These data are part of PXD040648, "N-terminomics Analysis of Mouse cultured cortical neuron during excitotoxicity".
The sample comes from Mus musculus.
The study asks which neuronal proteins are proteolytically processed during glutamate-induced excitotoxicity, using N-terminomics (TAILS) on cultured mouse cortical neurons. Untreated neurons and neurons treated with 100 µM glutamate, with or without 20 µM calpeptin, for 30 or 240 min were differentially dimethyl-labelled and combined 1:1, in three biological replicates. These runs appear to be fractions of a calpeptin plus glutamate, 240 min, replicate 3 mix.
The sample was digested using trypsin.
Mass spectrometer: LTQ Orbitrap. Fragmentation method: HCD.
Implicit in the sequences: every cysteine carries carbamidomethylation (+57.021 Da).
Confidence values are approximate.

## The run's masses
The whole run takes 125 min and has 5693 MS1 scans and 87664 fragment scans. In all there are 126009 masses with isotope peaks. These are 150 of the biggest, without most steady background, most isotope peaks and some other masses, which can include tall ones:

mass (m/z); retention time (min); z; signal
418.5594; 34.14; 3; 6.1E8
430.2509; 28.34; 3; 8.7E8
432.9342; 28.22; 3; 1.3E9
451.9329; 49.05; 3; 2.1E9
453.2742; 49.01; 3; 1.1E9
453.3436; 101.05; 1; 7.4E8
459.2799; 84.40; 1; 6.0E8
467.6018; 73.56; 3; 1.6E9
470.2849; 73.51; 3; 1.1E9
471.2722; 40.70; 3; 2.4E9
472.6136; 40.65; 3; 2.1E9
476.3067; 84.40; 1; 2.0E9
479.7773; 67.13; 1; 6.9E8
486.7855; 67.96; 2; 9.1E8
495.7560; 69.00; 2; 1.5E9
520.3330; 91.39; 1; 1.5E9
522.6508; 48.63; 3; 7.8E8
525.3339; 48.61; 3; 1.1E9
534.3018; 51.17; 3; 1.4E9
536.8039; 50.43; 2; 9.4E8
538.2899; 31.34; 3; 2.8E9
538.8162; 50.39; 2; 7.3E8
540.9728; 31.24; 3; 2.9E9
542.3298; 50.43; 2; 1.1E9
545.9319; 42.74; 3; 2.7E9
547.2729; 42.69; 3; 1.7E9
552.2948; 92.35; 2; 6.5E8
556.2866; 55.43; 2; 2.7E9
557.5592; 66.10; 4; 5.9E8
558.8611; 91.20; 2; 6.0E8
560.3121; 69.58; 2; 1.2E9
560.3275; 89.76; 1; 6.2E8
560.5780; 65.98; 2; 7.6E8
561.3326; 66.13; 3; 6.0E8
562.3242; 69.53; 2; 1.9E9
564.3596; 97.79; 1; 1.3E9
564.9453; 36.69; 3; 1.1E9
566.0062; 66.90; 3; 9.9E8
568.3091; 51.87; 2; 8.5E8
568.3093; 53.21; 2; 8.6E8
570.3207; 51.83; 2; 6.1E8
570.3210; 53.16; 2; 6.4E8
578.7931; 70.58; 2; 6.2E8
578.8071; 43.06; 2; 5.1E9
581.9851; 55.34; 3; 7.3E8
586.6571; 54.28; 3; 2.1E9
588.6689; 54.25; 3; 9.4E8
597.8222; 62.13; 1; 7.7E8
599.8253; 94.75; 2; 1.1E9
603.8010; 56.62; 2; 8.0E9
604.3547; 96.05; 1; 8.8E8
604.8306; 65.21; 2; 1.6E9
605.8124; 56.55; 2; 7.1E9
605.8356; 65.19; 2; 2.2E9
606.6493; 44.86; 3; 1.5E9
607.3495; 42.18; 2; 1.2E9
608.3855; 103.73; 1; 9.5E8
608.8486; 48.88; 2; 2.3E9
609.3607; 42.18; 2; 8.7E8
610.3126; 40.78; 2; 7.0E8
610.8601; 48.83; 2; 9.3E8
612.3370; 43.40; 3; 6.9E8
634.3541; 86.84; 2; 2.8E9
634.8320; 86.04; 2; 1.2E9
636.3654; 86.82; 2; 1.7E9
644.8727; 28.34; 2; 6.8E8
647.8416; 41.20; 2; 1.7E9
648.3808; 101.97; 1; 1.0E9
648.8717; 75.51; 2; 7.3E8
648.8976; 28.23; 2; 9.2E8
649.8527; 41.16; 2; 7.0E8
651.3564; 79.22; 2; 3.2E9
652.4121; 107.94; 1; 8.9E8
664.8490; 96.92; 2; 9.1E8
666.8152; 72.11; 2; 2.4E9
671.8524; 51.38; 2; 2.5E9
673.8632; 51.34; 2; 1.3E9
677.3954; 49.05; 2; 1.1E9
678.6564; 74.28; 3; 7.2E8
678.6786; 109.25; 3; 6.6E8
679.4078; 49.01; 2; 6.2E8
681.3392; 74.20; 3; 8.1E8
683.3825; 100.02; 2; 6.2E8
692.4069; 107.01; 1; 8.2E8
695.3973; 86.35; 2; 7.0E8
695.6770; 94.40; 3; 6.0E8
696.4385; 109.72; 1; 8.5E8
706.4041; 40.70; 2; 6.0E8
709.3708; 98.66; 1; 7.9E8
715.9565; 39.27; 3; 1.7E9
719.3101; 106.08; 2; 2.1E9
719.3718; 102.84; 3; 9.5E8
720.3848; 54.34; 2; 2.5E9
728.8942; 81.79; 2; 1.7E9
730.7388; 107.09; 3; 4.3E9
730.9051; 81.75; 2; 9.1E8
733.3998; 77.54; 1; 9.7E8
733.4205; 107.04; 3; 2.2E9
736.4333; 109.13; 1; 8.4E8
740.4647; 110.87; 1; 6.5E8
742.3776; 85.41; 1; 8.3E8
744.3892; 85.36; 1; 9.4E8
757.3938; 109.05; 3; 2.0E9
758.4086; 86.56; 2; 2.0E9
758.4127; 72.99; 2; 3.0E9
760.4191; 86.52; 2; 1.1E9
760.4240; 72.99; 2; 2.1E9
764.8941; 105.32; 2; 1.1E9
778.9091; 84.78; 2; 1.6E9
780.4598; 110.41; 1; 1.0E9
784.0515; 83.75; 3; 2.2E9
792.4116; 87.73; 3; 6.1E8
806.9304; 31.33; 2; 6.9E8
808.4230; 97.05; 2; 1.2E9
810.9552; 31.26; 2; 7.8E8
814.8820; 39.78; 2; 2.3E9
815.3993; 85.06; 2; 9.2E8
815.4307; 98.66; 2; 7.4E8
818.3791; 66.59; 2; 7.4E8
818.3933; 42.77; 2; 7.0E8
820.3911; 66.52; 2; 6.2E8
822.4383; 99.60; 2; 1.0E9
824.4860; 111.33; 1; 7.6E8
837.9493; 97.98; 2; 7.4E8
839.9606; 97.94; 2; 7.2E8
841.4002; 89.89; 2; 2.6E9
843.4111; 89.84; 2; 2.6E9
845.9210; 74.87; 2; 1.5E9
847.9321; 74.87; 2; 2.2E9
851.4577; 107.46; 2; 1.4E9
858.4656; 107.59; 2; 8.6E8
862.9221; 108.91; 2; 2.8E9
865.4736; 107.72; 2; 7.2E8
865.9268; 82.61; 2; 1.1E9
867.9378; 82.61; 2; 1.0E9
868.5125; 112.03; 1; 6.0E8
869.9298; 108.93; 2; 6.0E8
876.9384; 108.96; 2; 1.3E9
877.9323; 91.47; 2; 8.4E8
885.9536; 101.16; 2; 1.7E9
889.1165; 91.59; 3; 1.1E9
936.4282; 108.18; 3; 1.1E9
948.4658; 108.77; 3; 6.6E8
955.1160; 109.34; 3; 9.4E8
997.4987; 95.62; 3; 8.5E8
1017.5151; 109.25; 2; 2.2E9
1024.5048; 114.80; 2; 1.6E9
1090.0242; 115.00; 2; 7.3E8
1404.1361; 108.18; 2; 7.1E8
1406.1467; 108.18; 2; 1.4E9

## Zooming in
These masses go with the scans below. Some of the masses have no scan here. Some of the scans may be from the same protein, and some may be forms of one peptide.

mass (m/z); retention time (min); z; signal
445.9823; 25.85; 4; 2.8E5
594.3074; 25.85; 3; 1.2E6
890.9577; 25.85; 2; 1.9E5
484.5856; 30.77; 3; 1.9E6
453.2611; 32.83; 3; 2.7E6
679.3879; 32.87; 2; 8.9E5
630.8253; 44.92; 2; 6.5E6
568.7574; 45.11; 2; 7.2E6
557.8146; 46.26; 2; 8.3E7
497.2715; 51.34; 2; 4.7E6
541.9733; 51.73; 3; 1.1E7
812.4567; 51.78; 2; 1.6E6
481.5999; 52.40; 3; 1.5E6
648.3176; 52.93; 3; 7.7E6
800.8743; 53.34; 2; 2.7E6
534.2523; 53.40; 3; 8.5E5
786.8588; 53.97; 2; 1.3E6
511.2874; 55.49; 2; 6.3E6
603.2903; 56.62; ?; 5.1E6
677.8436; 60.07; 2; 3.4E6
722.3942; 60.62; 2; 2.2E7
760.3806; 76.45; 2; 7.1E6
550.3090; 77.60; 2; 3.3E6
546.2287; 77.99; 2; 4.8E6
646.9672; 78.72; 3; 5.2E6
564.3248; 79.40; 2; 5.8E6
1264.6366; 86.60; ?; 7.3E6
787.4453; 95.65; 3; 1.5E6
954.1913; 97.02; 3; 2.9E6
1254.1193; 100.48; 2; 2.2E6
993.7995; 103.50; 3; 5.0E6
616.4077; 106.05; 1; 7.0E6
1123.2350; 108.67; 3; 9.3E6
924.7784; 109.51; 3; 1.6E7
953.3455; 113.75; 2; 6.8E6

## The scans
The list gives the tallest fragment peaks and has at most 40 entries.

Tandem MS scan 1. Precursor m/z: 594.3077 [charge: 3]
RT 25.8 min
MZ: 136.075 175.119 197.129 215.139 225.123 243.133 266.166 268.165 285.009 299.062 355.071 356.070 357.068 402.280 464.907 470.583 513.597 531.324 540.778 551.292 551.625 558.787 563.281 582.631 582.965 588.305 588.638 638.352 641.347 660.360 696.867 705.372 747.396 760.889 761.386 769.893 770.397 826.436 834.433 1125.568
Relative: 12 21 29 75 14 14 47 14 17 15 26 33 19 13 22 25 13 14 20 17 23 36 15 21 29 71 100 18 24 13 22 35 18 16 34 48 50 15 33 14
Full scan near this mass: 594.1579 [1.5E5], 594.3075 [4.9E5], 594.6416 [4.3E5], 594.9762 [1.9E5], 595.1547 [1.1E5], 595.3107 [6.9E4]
Suggested sequence: ELEQK(+28.03)YQSSEEK(+28.03)AR 0.90
Source protein: Shootin-1 (Shtn1, Q8K2Q9)
Labelled peaks:
  136.075 imm Y
  175.119 y1
  215.139 a2
  225.123 b2-H2O
  243.133 b2
  266.166 y4²⁺
  402.280 y3
  470.583 y11³⁺
  513.597 y12³⁺
  531.324 y4
  551.292 y13³⁺
  551.625 y13³⁺ 13C
  563.281 y9²⁺
  588.305 precursor-H2O³⁺
  588.638 precursor-NH3³⁺
  638.352 b5-H2O
  641.347 y10²⁺
  660.360 y5
  696.867 y11-NH3²⁺
  705.372 y11²⁺
  747.396 y6
  760.889 y12-H2O²⁺
  761.386 y12-NH3²⁺
  769.893 y12²⁺
  770.397 y12²⁺ 13C
  826.436 y13²⁺
  834.433 y7
  1125.568 y9

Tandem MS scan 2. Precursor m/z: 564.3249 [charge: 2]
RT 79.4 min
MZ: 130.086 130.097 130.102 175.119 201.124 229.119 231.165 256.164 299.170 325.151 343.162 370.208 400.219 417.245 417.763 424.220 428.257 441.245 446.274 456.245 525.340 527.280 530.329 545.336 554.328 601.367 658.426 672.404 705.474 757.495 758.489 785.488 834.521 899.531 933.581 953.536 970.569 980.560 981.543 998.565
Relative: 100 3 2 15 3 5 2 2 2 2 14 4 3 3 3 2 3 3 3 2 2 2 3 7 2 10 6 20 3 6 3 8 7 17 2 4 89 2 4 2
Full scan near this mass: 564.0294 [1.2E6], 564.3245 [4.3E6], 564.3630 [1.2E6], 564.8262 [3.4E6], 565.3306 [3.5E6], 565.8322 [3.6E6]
Suggested sequence: (+28.03)-EANLAAIIER 0.90
Source protein: Stathmin-2 (Stmn2, P55821)
Labelled peaks:
  130.086 a1
  175.119 y1
  201.124 a2
  229.119 b2
  256.164 internal LAA
  299.170 internal ANL
  325.151 b3-H2O
  343.162 b3
  370.208 internal ANLA
  400.219 y3-NH3
  417.245 y3
  456.245 b4
  527.280 b5
  530.329 y4
  601.367 y5
  672.404 y6
  785.488 y7
  899.531 y8
  953.536 b9
  970.569 y9

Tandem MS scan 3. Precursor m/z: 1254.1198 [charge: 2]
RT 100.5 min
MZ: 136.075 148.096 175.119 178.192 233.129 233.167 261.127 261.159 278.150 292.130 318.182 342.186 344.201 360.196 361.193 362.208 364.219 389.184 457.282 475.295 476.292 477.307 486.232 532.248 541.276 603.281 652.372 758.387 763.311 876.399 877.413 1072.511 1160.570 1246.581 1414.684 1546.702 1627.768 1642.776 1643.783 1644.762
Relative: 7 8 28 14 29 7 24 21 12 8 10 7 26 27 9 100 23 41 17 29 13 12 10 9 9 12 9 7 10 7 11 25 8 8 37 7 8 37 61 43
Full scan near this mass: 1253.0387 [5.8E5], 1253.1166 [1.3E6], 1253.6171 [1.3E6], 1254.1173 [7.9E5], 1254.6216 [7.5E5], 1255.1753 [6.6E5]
Suggested sequence: (+32.06)-VMTIPYQPMPASSPVICAGGQDR 0.90
Source protein: Poly(rC)-binding protein 1 (Pcbp1, P60335)
Labelled peaks:
  136.075 imm Y
  175.119 y1
  364.219 b3
  389.184 internal PYQ
  477.307 b4
  486.232 internal PYQP
  532.248 y5
  603.281 y6
  763.311 y7
  876.399 y8
  877.413 y17-NH3²⁺
  1072.511 y10
  1246.581 y12
  1414.684 y14
  1642.776 y16
  1643.783 y16 13C

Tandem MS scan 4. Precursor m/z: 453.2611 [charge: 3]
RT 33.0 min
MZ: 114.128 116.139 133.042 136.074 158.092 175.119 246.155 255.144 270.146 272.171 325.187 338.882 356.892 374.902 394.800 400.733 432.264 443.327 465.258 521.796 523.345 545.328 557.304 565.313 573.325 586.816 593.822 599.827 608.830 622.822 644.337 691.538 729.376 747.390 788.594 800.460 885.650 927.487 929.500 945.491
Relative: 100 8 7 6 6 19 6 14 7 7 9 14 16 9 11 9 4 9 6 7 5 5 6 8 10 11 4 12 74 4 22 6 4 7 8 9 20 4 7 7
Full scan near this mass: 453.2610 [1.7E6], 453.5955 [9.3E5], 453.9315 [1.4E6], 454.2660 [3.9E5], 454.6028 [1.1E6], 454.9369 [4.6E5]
Suggested sequence: (+28.03)-LSSLEK(+28.03)SSPTPR 0.90
Source protein: Elongation factor 1-delta (Eef1d, P57776)
Labelled peaks:
  114.128 a1
  158.092 y1-NH3
  175.119 y1
  255.144 y2-NH3
  270.146 y5-H2O²⁺
  272.171 y2
  400.733 y7²⁺
  465.258 y8²⁺
  521.796 y9²⁺
  557.304 y5
  565.313 y10²⁺
  599.827 y11-H2O²⁺
  608.830 y11²⁺
  644.337 y6
  800.460 y7
  929.500 y8

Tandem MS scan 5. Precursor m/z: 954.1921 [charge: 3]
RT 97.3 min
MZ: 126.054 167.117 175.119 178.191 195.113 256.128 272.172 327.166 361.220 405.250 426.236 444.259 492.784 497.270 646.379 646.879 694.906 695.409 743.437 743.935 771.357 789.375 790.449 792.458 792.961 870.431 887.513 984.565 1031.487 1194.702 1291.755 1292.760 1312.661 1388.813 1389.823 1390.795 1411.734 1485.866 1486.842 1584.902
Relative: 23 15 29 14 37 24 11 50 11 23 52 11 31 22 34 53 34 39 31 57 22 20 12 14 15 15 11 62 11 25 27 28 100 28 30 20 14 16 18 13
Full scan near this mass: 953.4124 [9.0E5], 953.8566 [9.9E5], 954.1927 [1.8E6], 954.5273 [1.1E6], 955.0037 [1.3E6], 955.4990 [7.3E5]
Suggested sequence: (+32.06)-VNQSENSVPPPPPPPPPLPPPPPNPIR 0.40
Source protein: Shootin-1 (Shtn1, Q8K2Q9), if the peptide is right
Labelled peaks:
  175.119 y1
  405.250 internal PPPL
  444.259 y8²⁺
  492.784 y9²⁺
  646.379 y12²⁺
  646.879 y12²⁺ 13C
  694.906 y13²⁺
  695.409 y13²⁺ 13C
  743.437 y14²⁺
  790.449 y7
  887.513 y8
  984.565 y9
  1194.702 y11
  1291.755 y12
  1292.760 y12 13C
  1388.813 y13
  1389.823 y13 13C
  1485.866 y14

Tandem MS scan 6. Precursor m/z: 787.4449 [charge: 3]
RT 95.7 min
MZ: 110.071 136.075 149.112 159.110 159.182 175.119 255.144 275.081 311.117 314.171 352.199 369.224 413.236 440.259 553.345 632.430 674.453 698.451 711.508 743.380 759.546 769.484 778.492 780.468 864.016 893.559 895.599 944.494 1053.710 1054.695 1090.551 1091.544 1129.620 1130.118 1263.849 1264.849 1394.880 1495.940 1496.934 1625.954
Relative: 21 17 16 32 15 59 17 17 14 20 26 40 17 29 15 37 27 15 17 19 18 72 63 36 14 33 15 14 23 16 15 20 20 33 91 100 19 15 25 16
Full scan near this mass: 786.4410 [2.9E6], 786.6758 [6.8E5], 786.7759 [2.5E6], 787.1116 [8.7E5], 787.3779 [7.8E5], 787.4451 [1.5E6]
Suggested sequence: (+32.06)-AGLNCSTETMPIK(+32.06)INLIAPPR 0.90
Source protein: Eukaryotic translation initiation factor 2 subunit 1 (Eif2s1, Q6ZWX6)
Labelled peaks:
  175.119 y1
  255.144 y2-NH3
  352.199 y3-NH3
  369.224 y3
  440.259 y4
  553.345 y5
  632.430 y11²⁺
  711.508 internal PIK(+32.06)INL
  780.468 y7
  893.559 y8
  1053.710 y9
  1263.849 y11
  1264.849 y11 13C
  1394.880 y12
  1495.940 y13
  1496.934 y13 13C

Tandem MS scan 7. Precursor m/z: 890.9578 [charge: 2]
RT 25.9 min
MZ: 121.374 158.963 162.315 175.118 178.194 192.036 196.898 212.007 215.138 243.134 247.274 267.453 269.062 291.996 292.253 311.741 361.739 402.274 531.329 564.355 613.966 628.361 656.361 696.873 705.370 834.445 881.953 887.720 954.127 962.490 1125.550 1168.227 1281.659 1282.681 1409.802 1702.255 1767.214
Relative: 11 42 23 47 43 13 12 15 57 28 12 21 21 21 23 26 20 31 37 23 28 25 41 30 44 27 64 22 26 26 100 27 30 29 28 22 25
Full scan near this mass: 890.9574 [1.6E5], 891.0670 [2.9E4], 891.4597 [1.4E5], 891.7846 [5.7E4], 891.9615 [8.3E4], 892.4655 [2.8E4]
Same neutral mass as scan 1, at another charge and at about the same time. Shared peaks include scan 1's b2, y1, y3, y4, y7, y9 and y11²⁺.
Suggested sequence: ELEQK(+28.03)YQSSEEK(+28.03)AR 0.90
Source protein: Shootin-1 (Shtn1, Q8K2Q9)
Labelled peaks:
  175.118 y1
  215.138 a2
  243.134 b2
  402.274 y3
  531.329 y4
  628.361 a5
  656.361 b5
  705.370 y11²⁺
  834.445 y7
  881.953 precursor-H2O²⁺
  962.490 y8
  1125.550 y9
  1281.659 y10

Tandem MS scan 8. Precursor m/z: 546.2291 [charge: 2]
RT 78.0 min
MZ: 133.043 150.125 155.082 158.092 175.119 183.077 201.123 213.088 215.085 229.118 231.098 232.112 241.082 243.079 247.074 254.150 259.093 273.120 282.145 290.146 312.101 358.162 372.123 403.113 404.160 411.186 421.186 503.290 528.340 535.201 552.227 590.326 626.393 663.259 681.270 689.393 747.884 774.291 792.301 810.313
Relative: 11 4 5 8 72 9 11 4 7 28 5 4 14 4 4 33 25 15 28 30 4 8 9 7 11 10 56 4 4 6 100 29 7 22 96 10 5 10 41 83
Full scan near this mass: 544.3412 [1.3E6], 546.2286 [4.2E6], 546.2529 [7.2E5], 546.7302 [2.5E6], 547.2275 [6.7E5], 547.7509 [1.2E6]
Suggested sequence: (-17.03)-QAVEEMMDR 0.99
Source protein: Shootin-1 (Shtn1, Q8K2Q9)
Labelled peaks:
  155.082 a2
  158.092 y1-NH3
  175.119 y1
  183.077 b2
  201.123 internal VE-CO
  229.118 internal VE
  231.098 internal EE-CO
  241.082 internal EE-H2O
  247.074 internal MD
  254.150 a3
  259.093 internal EE
  273.120 y2-NH3
  282.145 b3
  290.146 y2
  358.162 internal VEE
  404.160 y3-NH3
  411.186 b4
  421.186 y3
  535.201 y4-NH3
  552.227 y4
  663.259 y5-H2O
  681.270 y5
  792.301 y6-H2O
  810.313 y6

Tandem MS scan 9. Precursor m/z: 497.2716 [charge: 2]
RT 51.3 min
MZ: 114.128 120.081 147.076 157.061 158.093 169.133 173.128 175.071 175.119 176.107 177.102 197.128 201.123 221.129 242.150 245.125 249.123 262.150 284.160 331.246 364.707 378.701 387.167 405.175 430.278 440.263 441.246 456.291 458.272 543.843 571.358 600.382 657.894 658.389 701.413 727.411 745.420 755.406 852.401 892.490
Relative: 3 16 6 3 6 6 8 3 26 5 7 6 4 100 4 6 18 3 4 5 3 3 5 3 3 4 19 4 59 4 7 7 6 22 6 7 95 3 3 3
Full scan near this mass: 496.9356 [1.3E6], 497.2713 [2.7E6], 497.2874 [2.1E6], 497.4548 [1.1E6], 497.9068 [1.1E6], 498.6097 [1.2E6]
Suggested sequence: TFSSIPVSR 0.99
Source protein: Cytoplasmic dynein 1 heavy chain 1 (Dync1h1, Q9JHU4)
Labelled peaks:
  120.081 imm F
  147.076 internal SS-CO
  157.061 internal SS-H2O
  158.093 y1-NH3
  169.133 internal PV-CO
  173.128 internal SI-CO
  175.071 internal SS
  175.119 y1
  197.128 internal PV
  201.123 internal SI
  221.129 a2
  245.125 y2-NH3
  249.123 b2
  262.150 y2
  284.160 internal PVS
  405.175 b4-H2O
  440.263 y4-H2O
  441.246 y4-NH3
  458.272 y4
  571.358 y5
  658.389 y6
  727.411 y7-H2O
  745.420 y7
  892.490 y8

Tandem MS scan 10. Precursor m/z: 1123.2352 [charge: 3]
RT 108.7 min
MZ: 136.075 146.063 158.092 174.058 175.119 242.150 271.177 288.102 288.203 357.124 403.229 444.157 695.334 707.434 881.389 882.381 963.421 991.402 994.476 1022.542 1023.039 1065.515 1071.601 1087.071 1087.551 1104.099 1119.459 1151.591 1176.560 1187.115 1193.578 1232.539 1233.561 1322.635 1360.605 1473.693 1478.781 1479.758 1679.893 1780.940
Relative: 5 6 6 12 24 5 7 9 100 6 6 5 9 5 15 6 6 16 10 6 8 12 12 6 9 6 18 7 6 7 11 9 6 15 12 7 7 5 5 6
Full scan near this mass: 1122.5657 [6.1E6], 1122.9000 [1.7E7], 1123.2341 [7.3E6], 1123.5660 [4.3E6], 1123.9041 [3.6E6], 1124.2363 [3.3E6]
Suggested sequence: (+28.03)-M(+15.99)NSSDEEK(+28.03)QLQLITSLK(+28.03)EQAIGEYEDLR 0.40
Source protein: Shootin-1 (Shtn1, Q8K2Q9), if the peptide is right
Labelled peaks:
  136.075 imm Y
  158.092 y1-NH3
  175.119 y1
  242.150 internal QL
  271.177 y2-NH3
  288.203 y2
  403.229 y3
  695.334 y5
  881.389 y7
  994.476 y8
  1065.515 y9
  1176.560 y10-NH3
  1193.578 y10
  1322.635 y11

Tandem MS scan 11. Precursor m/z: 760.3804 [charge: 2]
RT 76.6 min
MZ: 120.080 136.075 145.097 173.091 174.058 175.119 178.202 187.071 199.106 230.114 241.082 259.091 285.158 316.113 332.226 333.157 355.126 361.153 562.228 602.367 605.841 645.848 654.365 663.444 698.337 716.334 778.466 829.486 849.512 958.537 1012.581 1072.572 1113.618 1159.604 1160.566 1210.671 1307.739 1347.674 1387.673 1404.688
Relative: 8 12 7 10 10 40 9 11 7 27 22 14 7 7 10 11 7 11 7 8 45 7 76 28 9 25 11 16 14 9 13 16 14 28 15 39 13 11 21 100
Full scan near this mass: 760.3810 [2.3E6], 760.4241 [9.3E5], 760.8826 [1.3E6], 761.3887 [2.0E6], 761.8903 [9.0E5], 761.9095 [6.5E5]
Suggested sequence: (+28.03)-SGGMSNELNNIISR 0.90
Source protein: ATP-citrate synthase (Acly, Q3V117)
Labelled peaks:
  145.097 a2
  173.091 b2
  175.119 y1
  230.114 b3
  333.157 a4
  361.153 b4
  562.228 b6
  602.367 y5
  829.486 y7
  958.537 y8
  1072.572 y9
  1159.604 y10
  1347.674 y12
  1387.673 y13-NH3
  1404.688 y13

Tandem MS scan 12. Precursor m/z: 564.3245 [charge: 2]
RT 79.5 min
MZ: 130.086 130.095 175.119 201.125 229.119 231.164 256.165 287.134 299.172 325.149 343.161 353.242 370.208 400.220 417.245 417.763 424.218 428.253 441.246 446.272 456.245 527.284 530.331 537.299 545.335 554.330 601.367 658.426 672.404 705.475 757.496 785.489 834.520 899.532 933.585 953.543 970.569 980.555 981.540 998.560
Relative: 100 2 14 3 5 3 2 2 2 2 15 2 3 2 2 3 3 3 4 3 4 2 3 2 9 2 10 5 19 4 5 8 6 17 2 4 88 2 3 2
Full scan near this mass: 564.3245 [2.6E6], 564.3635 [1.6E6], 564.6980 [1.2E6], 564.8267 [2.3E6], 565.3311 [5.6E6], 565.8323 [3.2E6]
The same precursor as scan 2 and at about the same time. Shared peaks include that scan's y1, y3, y4, y5, y6, y7, y8 and y9.
Suggested sequence: (+28.03)-EANLAAIIER 0.90
Source protein: Stathmin-2 (Stmn2, P55821)
Labelled peaks:
  130.086 a1
  175.119 y1
  201.125 a2
  229.119 b2
  256.165 internal LAA
  287.134 y2-NH3
  299.172 internal ANL
  325.149 b3-H2O
  343.161 b3
  370.208 internal ANLA
  400.220 y3-NH3
  417.245 y3
  428.253 a4
  456.245 b4
  527.284 b5
  530.331 y4
  601.367 y5
  672.404 y6
  785.489 y7
  899.532 y8
  970.569 y9

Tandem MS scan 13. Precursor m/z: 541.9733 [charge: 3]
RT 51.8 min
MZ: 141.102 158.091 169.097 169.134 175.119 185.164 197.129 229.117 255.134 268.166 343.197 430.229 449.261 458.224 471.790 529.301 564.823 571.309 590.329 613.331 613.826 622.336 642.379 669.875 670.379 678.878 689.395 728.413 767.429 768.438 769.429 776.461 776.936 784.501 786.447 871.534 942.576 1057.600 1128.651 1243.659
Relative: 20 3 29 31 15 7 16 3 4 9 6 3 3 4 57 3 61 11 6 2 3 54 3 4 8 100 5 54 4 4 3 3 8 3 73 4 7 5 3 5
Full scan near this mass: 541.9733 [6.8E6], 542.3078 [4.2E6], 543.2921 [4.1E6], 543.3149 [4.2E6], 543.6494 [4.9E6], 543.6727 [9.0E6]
Suggested sequence: APVIDADK(+28.03)PVSSQLR 0.90
Source protein: Cytoplasmic dynein 1 heavy chain 1 (Dync1h1, Q9JHU4)
Labelled peaks:
  141.102 a2
  158.091 y1-NH3
  169.097 b2
  169.134 internal PV-CO
  175.119 y1
  197.129 internal PV
  229.117 internal ID
  268.166 b3
  343.197 internal ADK(+28.03)
  458.224 internal DADK(+28.03)
  471.790 y8²⁺
  529.301 y9²⁺
  564.823 y10²⁺
  590.329 y5
  613.331 y11-H2O²⁺
  613.826 y11-NH3²⁺
  622.336 y11²⁺
  669.875 y12-H2O²⁺
  678.878 y12²⁺
  689.395 y6
  728.413 y13²⁺
  768.438 y7-H2O
  776.936 y14²⁺
  786.447 y7
  942.576 y8
  1057.600 y9
  1243.659 y11

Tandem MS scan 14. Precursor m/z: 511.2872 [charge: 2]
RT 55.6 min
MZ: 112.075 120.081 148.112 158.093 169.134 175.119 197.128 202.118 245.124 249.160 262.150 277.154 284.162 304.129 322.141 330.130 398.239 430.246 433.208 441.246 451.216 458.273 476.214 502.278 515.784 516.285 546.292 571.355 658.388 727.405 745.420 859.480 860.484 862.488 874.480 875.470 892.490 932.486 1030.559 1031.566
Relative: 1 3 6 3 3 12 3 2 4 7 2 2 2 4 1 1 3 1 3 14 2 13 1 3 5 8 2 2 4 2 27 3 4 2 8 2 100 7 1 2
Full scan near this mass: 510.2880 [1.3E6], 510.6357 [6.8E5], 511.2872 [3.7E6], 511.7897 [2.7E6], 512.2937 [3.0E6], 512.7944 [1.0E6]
Against scan 9, this peptide measures about 28.03 Da heavier. Shared peaks include that scan's y1, y2, y4, y5, y6, y7 and y8. Moved by the same mass: scan 9's b2 to 277.154.
Suggested sequence: (+28.03)-TFSSIPVSR 0.90
Source protein: Cytoplasmic dynein 1 heavy chain 1 (Dync1h1, Q9JHU4)
Labelled peaks:
  120.081 imm F
  158.093 y1-NH3
  169.134 internal PV-CO
  175.119 y1
  197.128 internal PV
  245.124 y2-NH3
  249.160 a2
  262.150 y2
  277.154 b2
  284.162 internal PVS
  304.129 internal FSS-H2O
  322.141 internal FSS
  433.208 b4-H2O
  441.246 y4-NH3
  451.216 b4
  458.273 y4
  502.278 precursor-H2O²⁺
  546.292 b5-H2O
  571.355 y5
  658.388 y6
  727.405 y7-H2O
  745.420 y7
  874.480 y8-H2O
  875.470 y8-NH3
  892.490 y8

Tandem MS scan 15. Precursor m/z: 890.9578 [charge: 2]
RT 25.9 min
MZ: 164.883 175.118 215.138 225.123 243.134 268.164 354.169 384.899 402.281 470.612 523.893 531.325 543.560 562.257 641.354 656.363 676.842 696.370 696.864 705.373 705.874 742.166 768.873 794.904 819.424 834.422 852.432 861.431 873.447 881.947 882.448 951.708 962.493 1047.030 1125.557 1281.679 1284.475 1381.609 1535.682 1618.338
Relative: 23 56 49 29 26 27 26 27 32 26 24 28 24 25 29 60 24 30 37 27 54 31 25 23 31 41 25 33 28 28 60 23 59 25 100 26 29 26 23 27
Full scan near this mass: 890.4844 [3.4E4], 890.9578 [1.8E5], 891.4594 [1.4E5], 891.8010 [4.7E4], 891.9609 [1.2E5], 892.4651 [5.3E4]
The same precursor as scan 7 and at about the same time. The peaks in common include scan 7's b5, y1, y3, y4, y8, y9, y10 and y11²⁺.
Suggested sequence: ELEQK(+28.03)YQSSEEK(+28.03)AR 0.90
Source protein: Shootin-1 (Shtn1, Q8K2Q9)
Labelled peaks:
  175.118 y1
  215.138 a2
  225.123 b2-H2O
  243.134 b2
  354.169 b3-H2O
  402.281 y3
  531.325 y4
  656.363 b5
  696.370 y11-H2O²⁺
  696.864 y11-NH3²⁺
  705.373 y11²⁺
  794.904 b13-H2O²⁺
  819.424 b6
  834.422 y7
  881.947 precursor-H2O²⁺
  882.448 precursor-NH3²⁺
  962.493 y8
  1125.557 y9
  1281.679 y10

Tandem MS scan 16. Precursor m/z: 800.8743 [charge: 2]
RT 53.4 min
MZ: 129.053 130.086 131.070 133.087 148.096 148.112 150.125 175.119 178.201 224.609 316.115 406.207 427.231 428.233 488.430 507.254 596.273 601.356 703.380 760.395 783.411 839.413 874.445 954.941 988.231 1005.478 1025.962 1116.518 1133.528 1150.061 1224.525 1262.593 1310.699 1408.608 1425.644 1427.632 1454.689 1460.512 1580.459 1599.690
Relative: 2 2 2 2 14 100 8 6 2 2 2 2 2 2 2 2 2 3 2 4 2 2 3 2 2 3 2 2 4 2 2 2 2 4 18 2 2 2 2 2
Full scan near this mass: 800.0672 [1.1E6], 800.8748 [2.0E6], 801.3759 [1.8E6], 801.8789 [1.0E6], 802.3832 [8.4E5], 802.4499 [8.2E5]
Suggested sequence: (+28.03)-FYEQMNGPVTSGSR 0.90
Source protein: Elongation factor 1-delta (Eef1d, P57776)
Labelled peaks:
  148.112 a1
  175.119 y1
  406.207 y4
  507.254 y5
  596.273 b4
  703.380 y7
  760.395 y8
  874.445 y9
  1005.478 y10
  1116.518 y11-NH3
  1133.528 y11
  1262.593 y12
  1408.608 b13-H2O
  1425.644 y13

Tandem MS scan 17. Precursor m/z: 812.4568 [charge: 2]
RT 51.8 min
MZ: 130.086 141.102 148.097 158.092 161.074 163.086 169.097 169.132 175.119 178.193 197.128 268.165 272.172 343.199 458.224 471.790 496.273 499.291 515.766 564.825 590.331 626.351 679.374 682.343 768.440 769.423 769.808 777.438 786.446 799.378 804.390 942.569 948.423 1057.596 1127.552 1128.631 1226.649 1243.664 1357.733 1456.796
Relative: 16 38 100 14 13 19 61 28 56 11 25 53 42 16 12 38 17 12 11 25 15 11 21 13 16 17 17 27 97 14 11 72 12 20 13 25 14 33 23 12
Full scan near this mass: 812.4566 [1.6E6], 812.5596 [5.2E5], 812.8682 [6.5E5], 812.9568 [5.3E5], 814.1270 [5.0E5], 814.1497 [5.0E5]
The same neutral mass as scan 13, in a different charge state and at about the same time. The peaks in common include scan 13's y1, y5, y7, y8, y8²⁺, y9, y10²⁺ and y11.
Suggested sequence: APVIDADK(+28.03)PVSSQLR 0.90
Source protein: Cytoplasmic dynein 1 heavy chain 1 (Dync1h1, Q9JHU4)
Labelled peaks:
  141.102 a2
  158.092 y1-NH3
  169.097 b2
  169.132 internal PV-CO
  175.119 y1
  197.128 internal PV
  268.165 b3
  343.199 internal ADK(+28.03)
  458.224 internal DADK(+28.03)
  471.790 y8²⁺
  496.273 b5
  564.825 y10²⁺
  590.331 y5
  682.343 b7
  768.440 y7-H2O
  769.423 y7-NH3
  786.446 y7
  942.569 y8
  1057.596 y9
  1128.631 y10
  1226.649 y11-NH3
  1243.664 y11

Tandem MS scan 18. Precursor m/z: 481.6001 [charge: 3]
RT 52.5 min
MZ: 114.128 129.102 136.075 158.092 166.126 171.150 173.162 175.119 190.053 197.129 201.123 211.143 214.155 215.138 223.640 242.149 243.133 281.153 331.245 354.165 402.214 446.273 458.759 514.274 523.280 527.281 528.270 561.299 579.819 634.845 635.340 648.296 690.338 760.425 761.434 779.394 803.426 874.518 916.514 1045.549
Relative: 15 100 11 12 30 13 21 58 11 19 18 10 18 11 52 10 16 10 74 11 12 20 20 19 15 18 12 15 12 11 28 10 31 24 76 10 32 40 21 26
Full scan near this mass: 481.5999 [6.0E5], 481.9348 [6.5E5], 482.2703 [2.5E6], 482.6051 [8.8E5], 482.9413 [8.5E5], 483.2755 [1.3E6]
Suggested sequence: (+28.03)-QQLELLEDDK(+28.03)R 0.90
Source protein: Shootin-1 (Shtn1, Q8K2Q9)
Labelled peaks:
  129.102 a1
  158.092 y1-NH3
  166.126 y2²⁺
  175.119 y1
  214.155 internal QL-CO
  215.138 internal LE-CO
  223.640 y3²⁺
  242.149 internal QL
  243.133 internal LE
  281.153 y4²⁺
  331.245 y2
  402.214 y6²⁺
  446.273 y3
  458.759 y7²⁺
  514.274 y8-H2O²⁺
  523.280 y8²⁺
  527.281 b4
  561.299 y4
  579.819 y9²⁺
  634.845 b10²⁺
  635.340 y10-NH3²⁺
  690.338 y5
  803.426 y6
  916.514 y7
  1045.549 y8

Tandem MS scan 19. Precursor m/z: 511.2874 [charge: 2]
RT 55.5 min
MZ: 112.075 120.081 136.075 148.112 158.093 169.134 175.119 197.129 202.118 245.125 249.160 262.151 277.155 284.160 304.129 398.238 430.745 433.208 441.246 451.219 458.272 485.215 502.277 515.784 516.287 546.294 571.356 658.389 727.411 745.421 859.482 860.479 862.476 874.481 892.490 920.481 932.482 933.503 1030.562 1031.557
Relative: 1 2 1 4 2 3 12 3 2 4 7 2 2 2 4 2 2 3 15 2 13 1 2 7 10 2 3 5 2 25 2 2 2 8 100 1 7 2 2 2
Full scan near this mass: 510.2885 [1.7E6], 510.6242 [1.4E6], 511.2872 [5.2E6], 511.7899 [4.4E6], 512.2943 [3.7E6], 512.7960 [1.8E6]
Same precursor as scan 14 and at about the same time. The peaks in common include scan 14's b4, y1, y2, y4, y5, y6, y7 and y8.
Suggested sequence: (+28.03)-TFSSIPVSR 0.90
Source protein: Cytoplasmic dynein 1 heavy chain 1 (Dync1h1, Q9JHU4)
Labelled peaks:
  120.081 imm F
  158.093 y1-NH3
  169.134 internal PV-CO
  175.119 y1
  197.129 internal PV
  245.125 y2-NH3
  249.160 a2
  262.151 y2
  277.155 b2
  284.160 internal PVS
  433.208 b4-H2O
  441.246 y4-NH3
  451.219 b4
  458.272 y4
  502.277 precursor-H2O²⁺
  546.294 b5-H2O
  571.356 y5
  658.389 y6
  727.411 y7-H2O
  745.421 y7
  874.481 y8-H2O
  892.490 y8

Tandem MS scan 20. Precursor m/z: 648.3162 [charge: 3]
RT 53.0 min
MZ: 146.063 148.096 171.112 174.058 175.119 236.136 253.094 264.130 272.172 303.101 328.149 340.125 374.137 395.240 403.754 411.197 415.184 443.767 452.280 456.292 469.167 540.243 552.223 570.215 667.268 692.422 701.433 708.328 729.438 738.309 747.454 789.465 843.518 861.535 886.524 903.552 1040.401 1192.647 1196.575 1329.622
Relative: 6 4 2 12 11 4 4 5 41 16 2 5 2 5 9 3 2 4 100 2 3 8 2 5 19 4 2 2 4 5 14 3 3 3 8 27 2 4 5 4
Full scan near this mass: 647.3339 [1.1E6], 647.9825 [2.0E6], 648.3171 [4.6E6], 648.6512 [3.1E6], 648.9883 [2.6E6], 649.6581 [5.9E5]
Suggested sequence: (+42.01)-MEAPTESHDPPPRPLAR 0.90
Source protein: Rho guanine nucleotide exchange factor TIAM2 (Tiam2, Q6ZPF3)
Labelled peaks:
  146.063 a1
  174.058 b1
  175.119 y1
  253.094 internal HD
  303.101 b2
  328.149 internal PTE
  340.125 internal SHD
  374.137 b3
  395.240 y7-NH3²⁺
  403.754 y7²⁺
  415.184 internal PTES
  443.767 y8-NH3²⁺
  452.280 y8²⁺
  456.292 y4
  469.167 internal ESHD
  667.268 internal PTESHD
  692.422 y6-NH3
  789.465 y7-NH3
  886.524 y8-NH3
  903.552 y8
  1040.401 b9

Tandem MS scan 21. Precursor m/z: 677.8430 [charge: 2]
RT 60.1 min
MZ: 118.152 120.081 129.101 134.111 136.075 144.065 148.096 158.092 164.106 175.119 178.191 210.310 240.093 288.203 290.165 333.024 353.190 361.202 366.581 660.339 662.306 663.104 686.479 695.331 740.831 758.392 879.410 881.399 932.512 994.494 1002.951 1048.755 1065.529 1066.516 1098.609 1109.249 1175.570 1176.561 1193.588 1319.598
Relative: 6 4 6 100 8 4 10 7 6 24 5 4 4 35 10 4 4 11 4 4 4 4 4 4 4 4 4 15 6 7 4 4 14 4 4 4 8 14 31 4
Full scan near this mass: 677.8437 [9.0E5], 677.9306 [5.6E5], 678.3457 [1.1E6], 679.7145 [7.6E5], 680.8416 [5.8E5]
Suggested sequence: (+32.06)-EQAIGEYEDLR 0.90
Source protein: Shootin-1 (Shtn1, Q8K2Q9)
Labelled peaks:
  134.111 a1
  136.075 imm Y
  158.092 y1-NH3
  175.119 y1
  288.203 y2
  290.165 b2
  361.202 b3
  660.339 b6
  695.331 y5
  881.399 y7
  994.494 y8
  1065.529 y9
  1175.570 y10-H2O
  1176.561 y10-NH3
  1193.588 y10

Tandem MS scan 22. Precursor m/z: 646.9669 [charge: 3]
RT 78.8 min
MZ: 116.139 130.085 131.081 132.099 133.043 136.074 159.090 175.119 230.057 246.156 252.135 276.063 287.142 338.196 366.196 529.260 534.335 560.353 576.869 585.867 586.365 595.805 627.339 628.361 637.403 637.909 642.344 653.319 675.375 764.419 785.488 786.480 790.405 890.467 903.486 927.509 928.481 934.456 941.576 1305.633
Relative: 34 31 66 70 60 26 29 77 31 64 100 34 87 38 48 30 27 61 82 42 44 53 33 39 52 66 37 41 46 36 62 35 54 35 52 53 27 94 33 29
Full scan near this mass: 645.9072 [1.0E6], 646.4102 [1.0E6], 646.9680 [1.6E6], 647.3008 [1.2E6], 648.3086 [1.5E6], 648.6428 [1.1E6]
Suggested sequence: SACDTVDTWLDDTAK(+28.03)GR 0.35
Source protein: Cytoplasmic dynein 1 heavy chain 1 (Dync1h1, Q9JHU4), if the peptide is right
Labelled peaks:
  131.081 a2
  133.043 imm C(cam)
  159.090 imm W
  175.119 y1
  338.196 y6²⁺
  560.353 y5
  595.805 y10²⁺
  653.319 y11²⁺
  675.375 y6
  790.405 y7
  903.486 y8
  1305.633 y11

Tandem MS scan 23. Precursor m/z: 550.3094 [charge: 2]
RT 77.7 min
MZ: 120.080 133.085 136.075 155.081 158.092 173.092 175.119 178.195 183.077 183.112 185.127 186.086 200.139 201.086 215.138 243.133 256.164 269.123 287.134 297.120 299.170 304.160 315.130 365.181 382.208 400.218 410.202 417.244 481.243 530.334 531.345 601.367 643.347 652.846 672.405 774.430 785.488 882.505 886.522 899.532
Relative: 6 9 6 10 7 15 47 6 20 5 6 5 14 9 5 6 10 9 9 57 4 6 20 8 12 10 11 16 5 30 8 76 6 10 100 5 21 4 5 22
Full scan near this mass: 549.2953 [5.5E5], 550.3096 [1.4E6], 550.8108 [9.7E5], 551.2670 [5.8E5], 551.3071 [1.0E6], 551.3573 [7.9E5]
Against scan 12, the neutral mass is about 28.03 Da lighter. Shared peaks include that scan's y1, y3, y4, y5, y6, y7 and y8. Shifted by that mass: that scan's b2 to 201.086, b3 to 315.130.
Suggested sequence: EANLAAIIER 0.99
Source protein: Stathmin-2 (Stmn2, P55821)
Labelled peaks:
  158.092 y1-NH3
  173.092 a2
  175.119 y1
  183.077 b2-H2O
  185.127 internal LA
  186.086 internal AN
  201.086 b2
  215.138 internal IE-CO
  243.133 internal IE
  256.164 internal LAA
  287.134 a3
  297.120 b3-H2O
  299.170 internal ANL
  304.160 y2
  315.130 b3
  400.218 y3-NH3
  410.202 b4-H2O
  417.244 y3
  481.243 b5-H2O
  530.334 y4
  601.367 y5
  672.405 y6
  785.488 y7
  882.505 y8-NH3
  899.532 y8

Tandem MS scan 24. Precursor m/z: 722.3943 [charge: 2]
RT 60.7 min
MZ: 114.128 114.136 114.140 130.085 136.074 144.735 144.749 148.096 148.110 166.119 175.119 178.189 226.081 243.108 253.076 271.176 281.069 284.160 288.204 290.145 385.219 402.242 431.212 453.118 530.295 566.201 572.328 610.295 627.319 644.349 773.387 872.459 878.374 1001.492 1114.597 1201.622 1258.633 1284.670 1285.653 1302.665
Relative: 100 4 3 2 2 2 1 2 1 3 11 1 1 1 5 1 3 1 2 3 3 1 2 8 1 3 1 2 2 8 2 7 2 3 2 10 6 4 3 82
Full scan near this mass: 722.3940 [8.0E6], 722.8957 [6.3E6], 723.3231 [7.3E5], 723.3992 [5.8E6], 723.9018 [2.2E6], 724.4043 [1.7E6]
Suggested sequence: (+28.03)-ITSLEVENQNLR 0.90
Source protein: Elongation factor 1-delta (Eef1d, P57776)
Labelled peaks:
  114.128 a1
  175.119 y1
  243.108 internal NQ
  271.176 y2-NH3
  288.204 y2
  385.219 y3-NH3
  402.242 y3
  431.212 internal TSLE
  530.295 y4
  572.328 b5
  627.319 y5-NH3
  644.349 y5
  773.387 y6
  872.459 y7
  1001.492 y8
  1114.597 y9
  1201.622 y10
  1284.670 y11-H2O
  1285.653 y11-NH3
  1302.665 y11

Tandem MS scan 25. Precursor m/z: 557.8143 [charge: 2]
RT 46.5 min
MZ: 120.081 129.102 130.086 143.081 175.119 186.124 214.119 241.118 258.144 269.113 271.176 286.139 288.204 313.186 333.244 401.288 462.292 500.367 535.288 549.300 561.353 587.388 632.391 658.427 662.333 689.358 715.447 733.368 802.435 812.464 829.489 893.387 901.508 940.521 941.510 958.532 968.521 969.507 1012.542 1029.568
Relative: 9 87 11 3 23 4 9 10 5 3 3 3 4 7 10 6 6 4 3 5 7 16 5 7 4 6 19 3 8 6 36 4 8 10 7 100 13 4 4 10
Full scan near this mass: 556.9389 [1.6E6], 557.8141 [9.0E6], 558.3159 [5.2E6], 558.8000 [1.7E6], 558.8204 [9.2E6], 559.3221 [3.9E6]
Suggested sequence: (+28.03)-QENGASVILR 0.90
Source protein: Elongation factor 1-delta (Eef1d, P57776)
Labelled peaks:
  129.102 a1
  175.119 y1
  258.144 a2
  269.113 b2-NH3
  271.176 y2-NH3
  286.139 b2
  288.204 y2
  401.288 y3
  549.300 precursor-NH3²⁺
  587.388 y5
  658.427 y6
  715.447 y7
  812.464 y8-NH3
  829.489 y8
  941.510 y9-NH3
  958.532 y9

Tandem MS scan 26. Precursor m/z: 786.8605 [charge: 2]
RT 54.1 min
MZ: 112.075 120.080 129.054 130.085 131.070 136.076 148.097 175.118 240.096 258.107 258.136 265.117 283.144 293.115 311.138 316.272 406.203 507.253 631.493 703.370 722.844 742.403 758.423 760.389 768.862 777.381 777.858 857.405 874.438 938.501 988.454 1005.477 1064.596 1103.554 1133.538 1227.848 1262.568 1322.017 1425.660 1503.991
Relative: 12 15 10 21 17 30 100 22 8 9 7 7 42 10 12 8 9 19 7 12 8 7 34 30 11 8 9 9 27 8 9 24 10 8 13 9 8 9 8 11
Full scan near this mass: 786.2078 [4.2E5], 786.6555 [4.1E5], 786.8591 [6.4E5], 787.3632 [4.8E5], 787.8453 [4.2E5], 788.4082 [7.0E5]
Relative to scan 16, the neutral mass is about 28.03 Da lighter. The peaks in common include that scan's y5, y7, y8, y9, y10, y11, y12 and y13.
Suggested sequence: FYEQMNGPVTSGSR 0.99
Source protein: Elongation factor 1-delta (Eef1d, P57776)
Labelled peaks:
  120.080 imm F
  136.076 imm Y
  175.118 y1
  240.096 internal EQ-H2O
  258.107 internal EQ
  283.144 a2
  311.138 b2
  406.203 y4
  507.253 y5
  703.370 y7
  760.389 y8
  777.858 precursor-H2O²⁺
  857.405 y9-NH3
  874.438 y9
  988.454 y10-NH3
  1005.477 y10
  1133.538 y11
  1262.568 y12
  1425.660 y13

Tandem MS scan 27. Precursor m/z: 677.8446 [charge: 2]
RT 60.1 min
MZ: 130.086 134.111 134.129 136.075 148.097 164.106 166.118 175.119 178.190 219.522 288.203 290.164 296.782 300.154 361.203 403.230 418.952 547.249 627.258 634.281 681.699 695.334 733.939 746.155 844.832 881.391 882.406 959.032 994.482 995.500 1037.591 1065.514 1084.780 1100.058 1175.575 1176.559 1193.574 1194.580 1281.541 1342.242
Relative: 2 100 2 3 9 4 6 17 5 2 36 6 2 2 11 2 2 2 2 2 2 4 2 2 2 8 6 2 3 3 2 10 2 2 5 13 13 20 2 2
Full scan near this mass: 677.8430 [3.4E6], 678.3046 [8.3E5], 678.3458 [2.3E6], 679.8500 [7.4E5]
The same precursor as scan 21 and at about the same time. The peaks in common include scan 21's b3, y1, y2, y5, y7, y8, y9 and y10.
Suggested sequence: (+32.06)-EQAIGEYEDLR 0.90
Source protein: Shootin-1 (Shtn1, Q8K2Q9)
Labelled peaks:
  134.111 a1
  136.075 imm Y
  175.119 y1
  288.203 y2
  290.164 b2
  300.154 internal IGE
  361.203 b3
  403.230 y3
  695.334 y5
  881.391 y7
  994.482 y8
  1065.514 y9
  1175.575 y10-H2O
  1176.559 y10-NH3
  1193.574 y10

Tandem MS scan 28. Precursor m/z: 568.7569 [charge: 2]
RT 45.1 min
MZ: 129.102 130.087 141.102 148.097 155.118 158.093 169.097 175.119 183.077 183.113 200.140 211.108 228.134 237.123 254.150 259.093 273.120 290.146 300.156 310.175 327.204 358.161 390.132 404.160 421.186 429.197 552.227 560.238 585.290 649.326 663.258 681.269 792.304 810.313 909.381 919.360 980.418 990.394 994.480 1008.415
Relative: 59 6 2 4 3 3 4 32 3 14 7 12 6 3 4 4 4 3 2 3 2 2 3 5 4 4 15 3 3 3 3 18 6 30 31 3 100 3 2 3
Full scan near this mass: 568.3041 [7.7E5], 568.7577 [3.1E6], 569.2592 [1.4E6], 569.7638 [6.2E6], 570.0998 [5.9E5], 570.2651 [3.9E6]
Against scan 8, the neutral mass is about 45.06 Da heavier. Recurring here: that scan's y1, y2, y3, y4, y5 and y6. Moved by the same mass: scan 8's b2 to 228.134, b3 to 327.204.
Suggested sequence: (+28.03)-QAVEEMMDR 0.90
Source protein: Shootin-1 (Shtn1, Q8K2Q9)
Labelled peaks:
  129.102 a1
  158.093 y1-NH3
  175.119 y1
  200.140 a2
  211.108 b2-NH3
  228.134 b2
  259.093 internal EE
  273.120 y2-NH3
  290.146 y2
  300.156 internal AVE
  310.175 b3-NH3
  327.204 b3
  358.161 internal VEE
  390.132 internal EEM
  404.160 y3-NH3
  421.186 y3
  429.197 internal AVEE
  552.227 y4
  585.290 b5
  663.258 y5-H2O
  681.269 y5
  792.304 y6-H2O
  810.313 y6
  909.381 y7
  980.418 y8

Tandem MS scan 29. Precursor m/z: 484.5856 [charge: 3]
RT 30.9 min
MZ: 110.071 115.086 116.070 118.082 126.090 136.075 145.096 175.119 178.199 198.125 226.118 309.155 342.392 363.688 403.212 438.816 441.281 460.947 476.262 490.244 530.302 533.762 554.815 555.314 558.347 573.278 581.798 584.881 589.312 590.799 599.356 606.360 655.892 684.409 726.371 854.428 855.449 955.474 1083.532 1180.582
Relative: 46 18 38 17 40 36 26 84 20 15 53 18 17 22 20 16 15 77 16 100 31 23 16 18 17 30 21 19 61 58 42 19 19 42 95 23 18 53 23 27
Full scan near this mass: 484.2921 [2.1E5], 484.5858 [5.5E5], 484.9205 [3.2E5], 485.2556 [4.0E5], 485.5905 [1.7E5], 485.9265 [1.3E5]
Suggested sequence: (+28.03)-ATAPQTQHVSPMR 0.90
Source protein: Elongation factor 1-delta (Eef1d, P57776)
Labelled peaks:
  110.071 imm H
  175.119 y1
  198.125 internal PQ-CO
  226.118 internal PQ
  363.688 y6²⁺
  403.212 y3
  490.244 y4
  533.762 y9-NH3²⁺
  581.798 y10-H2O²⁺
  589.312 y5
  590.799 y10²⁺
  726.371 b7
  854.428 y7
  955.474 y8
  1083.532 y9
  1180.582 y10

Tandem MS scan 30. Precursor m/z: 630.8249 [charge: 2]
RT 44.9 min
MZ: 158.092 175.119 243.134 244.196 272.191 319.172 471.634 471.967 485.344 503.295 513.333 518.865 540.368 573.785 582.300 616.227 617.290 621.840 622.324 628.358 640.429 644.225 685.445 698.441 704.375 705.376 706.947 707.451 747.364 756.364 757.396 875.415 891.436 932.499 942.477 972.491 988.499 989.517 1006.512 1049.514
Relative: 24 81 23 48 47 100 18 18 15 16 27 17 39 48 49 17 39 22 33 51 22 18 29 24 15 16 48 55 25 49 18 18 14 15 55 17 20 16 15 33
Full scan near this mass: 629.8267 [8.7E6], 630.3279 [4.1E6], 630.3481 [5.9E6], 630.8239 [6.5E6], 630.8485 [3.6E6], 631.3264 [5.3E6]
Suggested sequence: unassigned

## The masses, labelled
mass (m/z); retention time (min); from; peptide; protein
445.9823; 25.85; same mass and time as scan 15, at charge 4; ELEQK(+28.03)YQSSEEK(+28.03)AR; Shtn1
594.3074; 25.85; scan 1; ELEQK(+28.03)YQSSEEK(+28.03)AR; Shtn1
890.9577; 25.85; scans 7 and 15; ELEQK(+28.03)YQSSEEK(+28.03)AR; Shtn1
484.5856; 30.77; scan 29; (+28.03)-ATAPQTQHVSPMR; Eef1d
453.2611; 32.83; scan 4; (+28.03)-LSSLEK(+28.03)SSPTPR; Eef1d
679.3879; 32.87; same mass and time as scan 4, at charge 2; (+28.03)-LSSLEK(+28.03)SSPTPR; Eef1d
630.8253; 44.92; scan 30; unassigned; -
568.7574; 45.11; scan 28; (+28.03)-QAVEEMMDR; Shtn1
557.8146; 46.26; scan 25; (+28.03)-QENGASVILR; Eef1d
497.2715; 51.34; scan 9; TFSSIPVSR; Dync1h1
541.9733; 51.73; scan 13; APVIDADK(+28.03)PVSSQLR; Dync1h1
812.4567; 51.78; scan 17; APVIDADK(+28.03)PVSSQLR; Dync1h1
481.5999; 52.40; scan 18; (+28.03)-QQLELLEDDK(+28.03)R; Shtn1
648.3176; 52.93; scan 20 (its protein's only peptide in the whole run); (+42.01)-MEAPTESHDPPPRPLAR; Tiam2 (rests on one peptide)
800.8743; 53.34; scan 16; (+28.03)-FYEQMNGPVTSGSR; Eef1d
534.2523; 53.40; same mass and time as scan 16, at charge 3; (+28.03)-FYEQMNGPVTSGSR; Eef1d
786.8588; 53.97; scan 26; FYEQMNGPVTSGSR; Eef1d
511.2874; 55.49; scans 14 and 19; (+28.03)-TFSSIPVSR; Dync1h1
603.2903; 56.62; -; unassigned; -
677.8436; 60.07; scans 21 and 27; (+32.06)-EQAIGEYEDLR; Shtn1
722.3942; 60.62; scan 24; (+28.03)-ITSLEVENQNLR; Eef1d
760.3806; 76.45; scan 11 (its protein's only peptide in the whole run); (+28.03)-SGGMSNELNNIISR; Acly (rests on one peptide)
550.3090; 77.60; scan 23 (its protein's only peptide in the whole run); EANLAAIIER; Stmn2 (rests on one peptide)
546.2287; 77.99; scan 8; (-17.03)-QAVEEMMDR; Shtn1
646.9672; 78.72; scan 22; SACDTVDTWLDDTAK(+28.03)GR (only a guess); Dync1h1, if the peptide is right
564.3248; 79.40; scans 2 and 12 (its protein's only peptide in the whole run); (+28.03)-EANLAAIIER; Stmn2 (rests on one peptide)
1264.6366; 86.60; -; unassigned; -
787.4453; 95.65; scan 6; (+32.06)-AGLNCSTETMPIK(+32.06)INLIAPPR; Eif2s1
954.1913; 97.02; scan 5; (+32.06)-VNQSENSVPPPPPPPPPLPPPPPNPIR (only a guess); Shtn1, if the peptide is right
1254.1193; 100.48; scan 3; (+32.06)-VMTIPYQPMPASSPVICAGGQDR; Pcbp1
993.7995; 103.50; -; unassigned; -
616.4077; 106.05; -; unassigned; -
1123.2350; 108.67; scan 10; (+28.03)-M(+15.99)NSSDEEK(+28.03)QLQLITSLK(+28.03)EQAIGEYEDLR (only a guess); Shtn1, if the peptide is right
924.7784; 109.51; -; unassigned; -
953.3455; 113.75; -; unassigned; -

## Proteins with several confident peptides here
- Scans 1, 7, 8, 15, 18, 21, 27 and 28: 4 peptides of Shootin-1 (Shtn1, Q8K2Q9). These scans cover residues 18-28, 308-332 and 408-416 of its 631 residues. Scans 5 and 10 may belong here too.
- Scans 4, 16, 24, 25, 26 and 29: 5 peptides of Elongation factor 1-delta (Eef1d, P57776). These scans cover residues 25-48, 84-95 and 112-136 of its 281 residues.
- Scans 9, 13, 14, 17 and 19: 2 peptides of Cytoplasmic dynein 1 heavy chain 1 (Dync1h1, Q9JHU4). These scans cover residues 120-134 and 4158-4166 of its 4644 residues. Scan 22 may belong here too.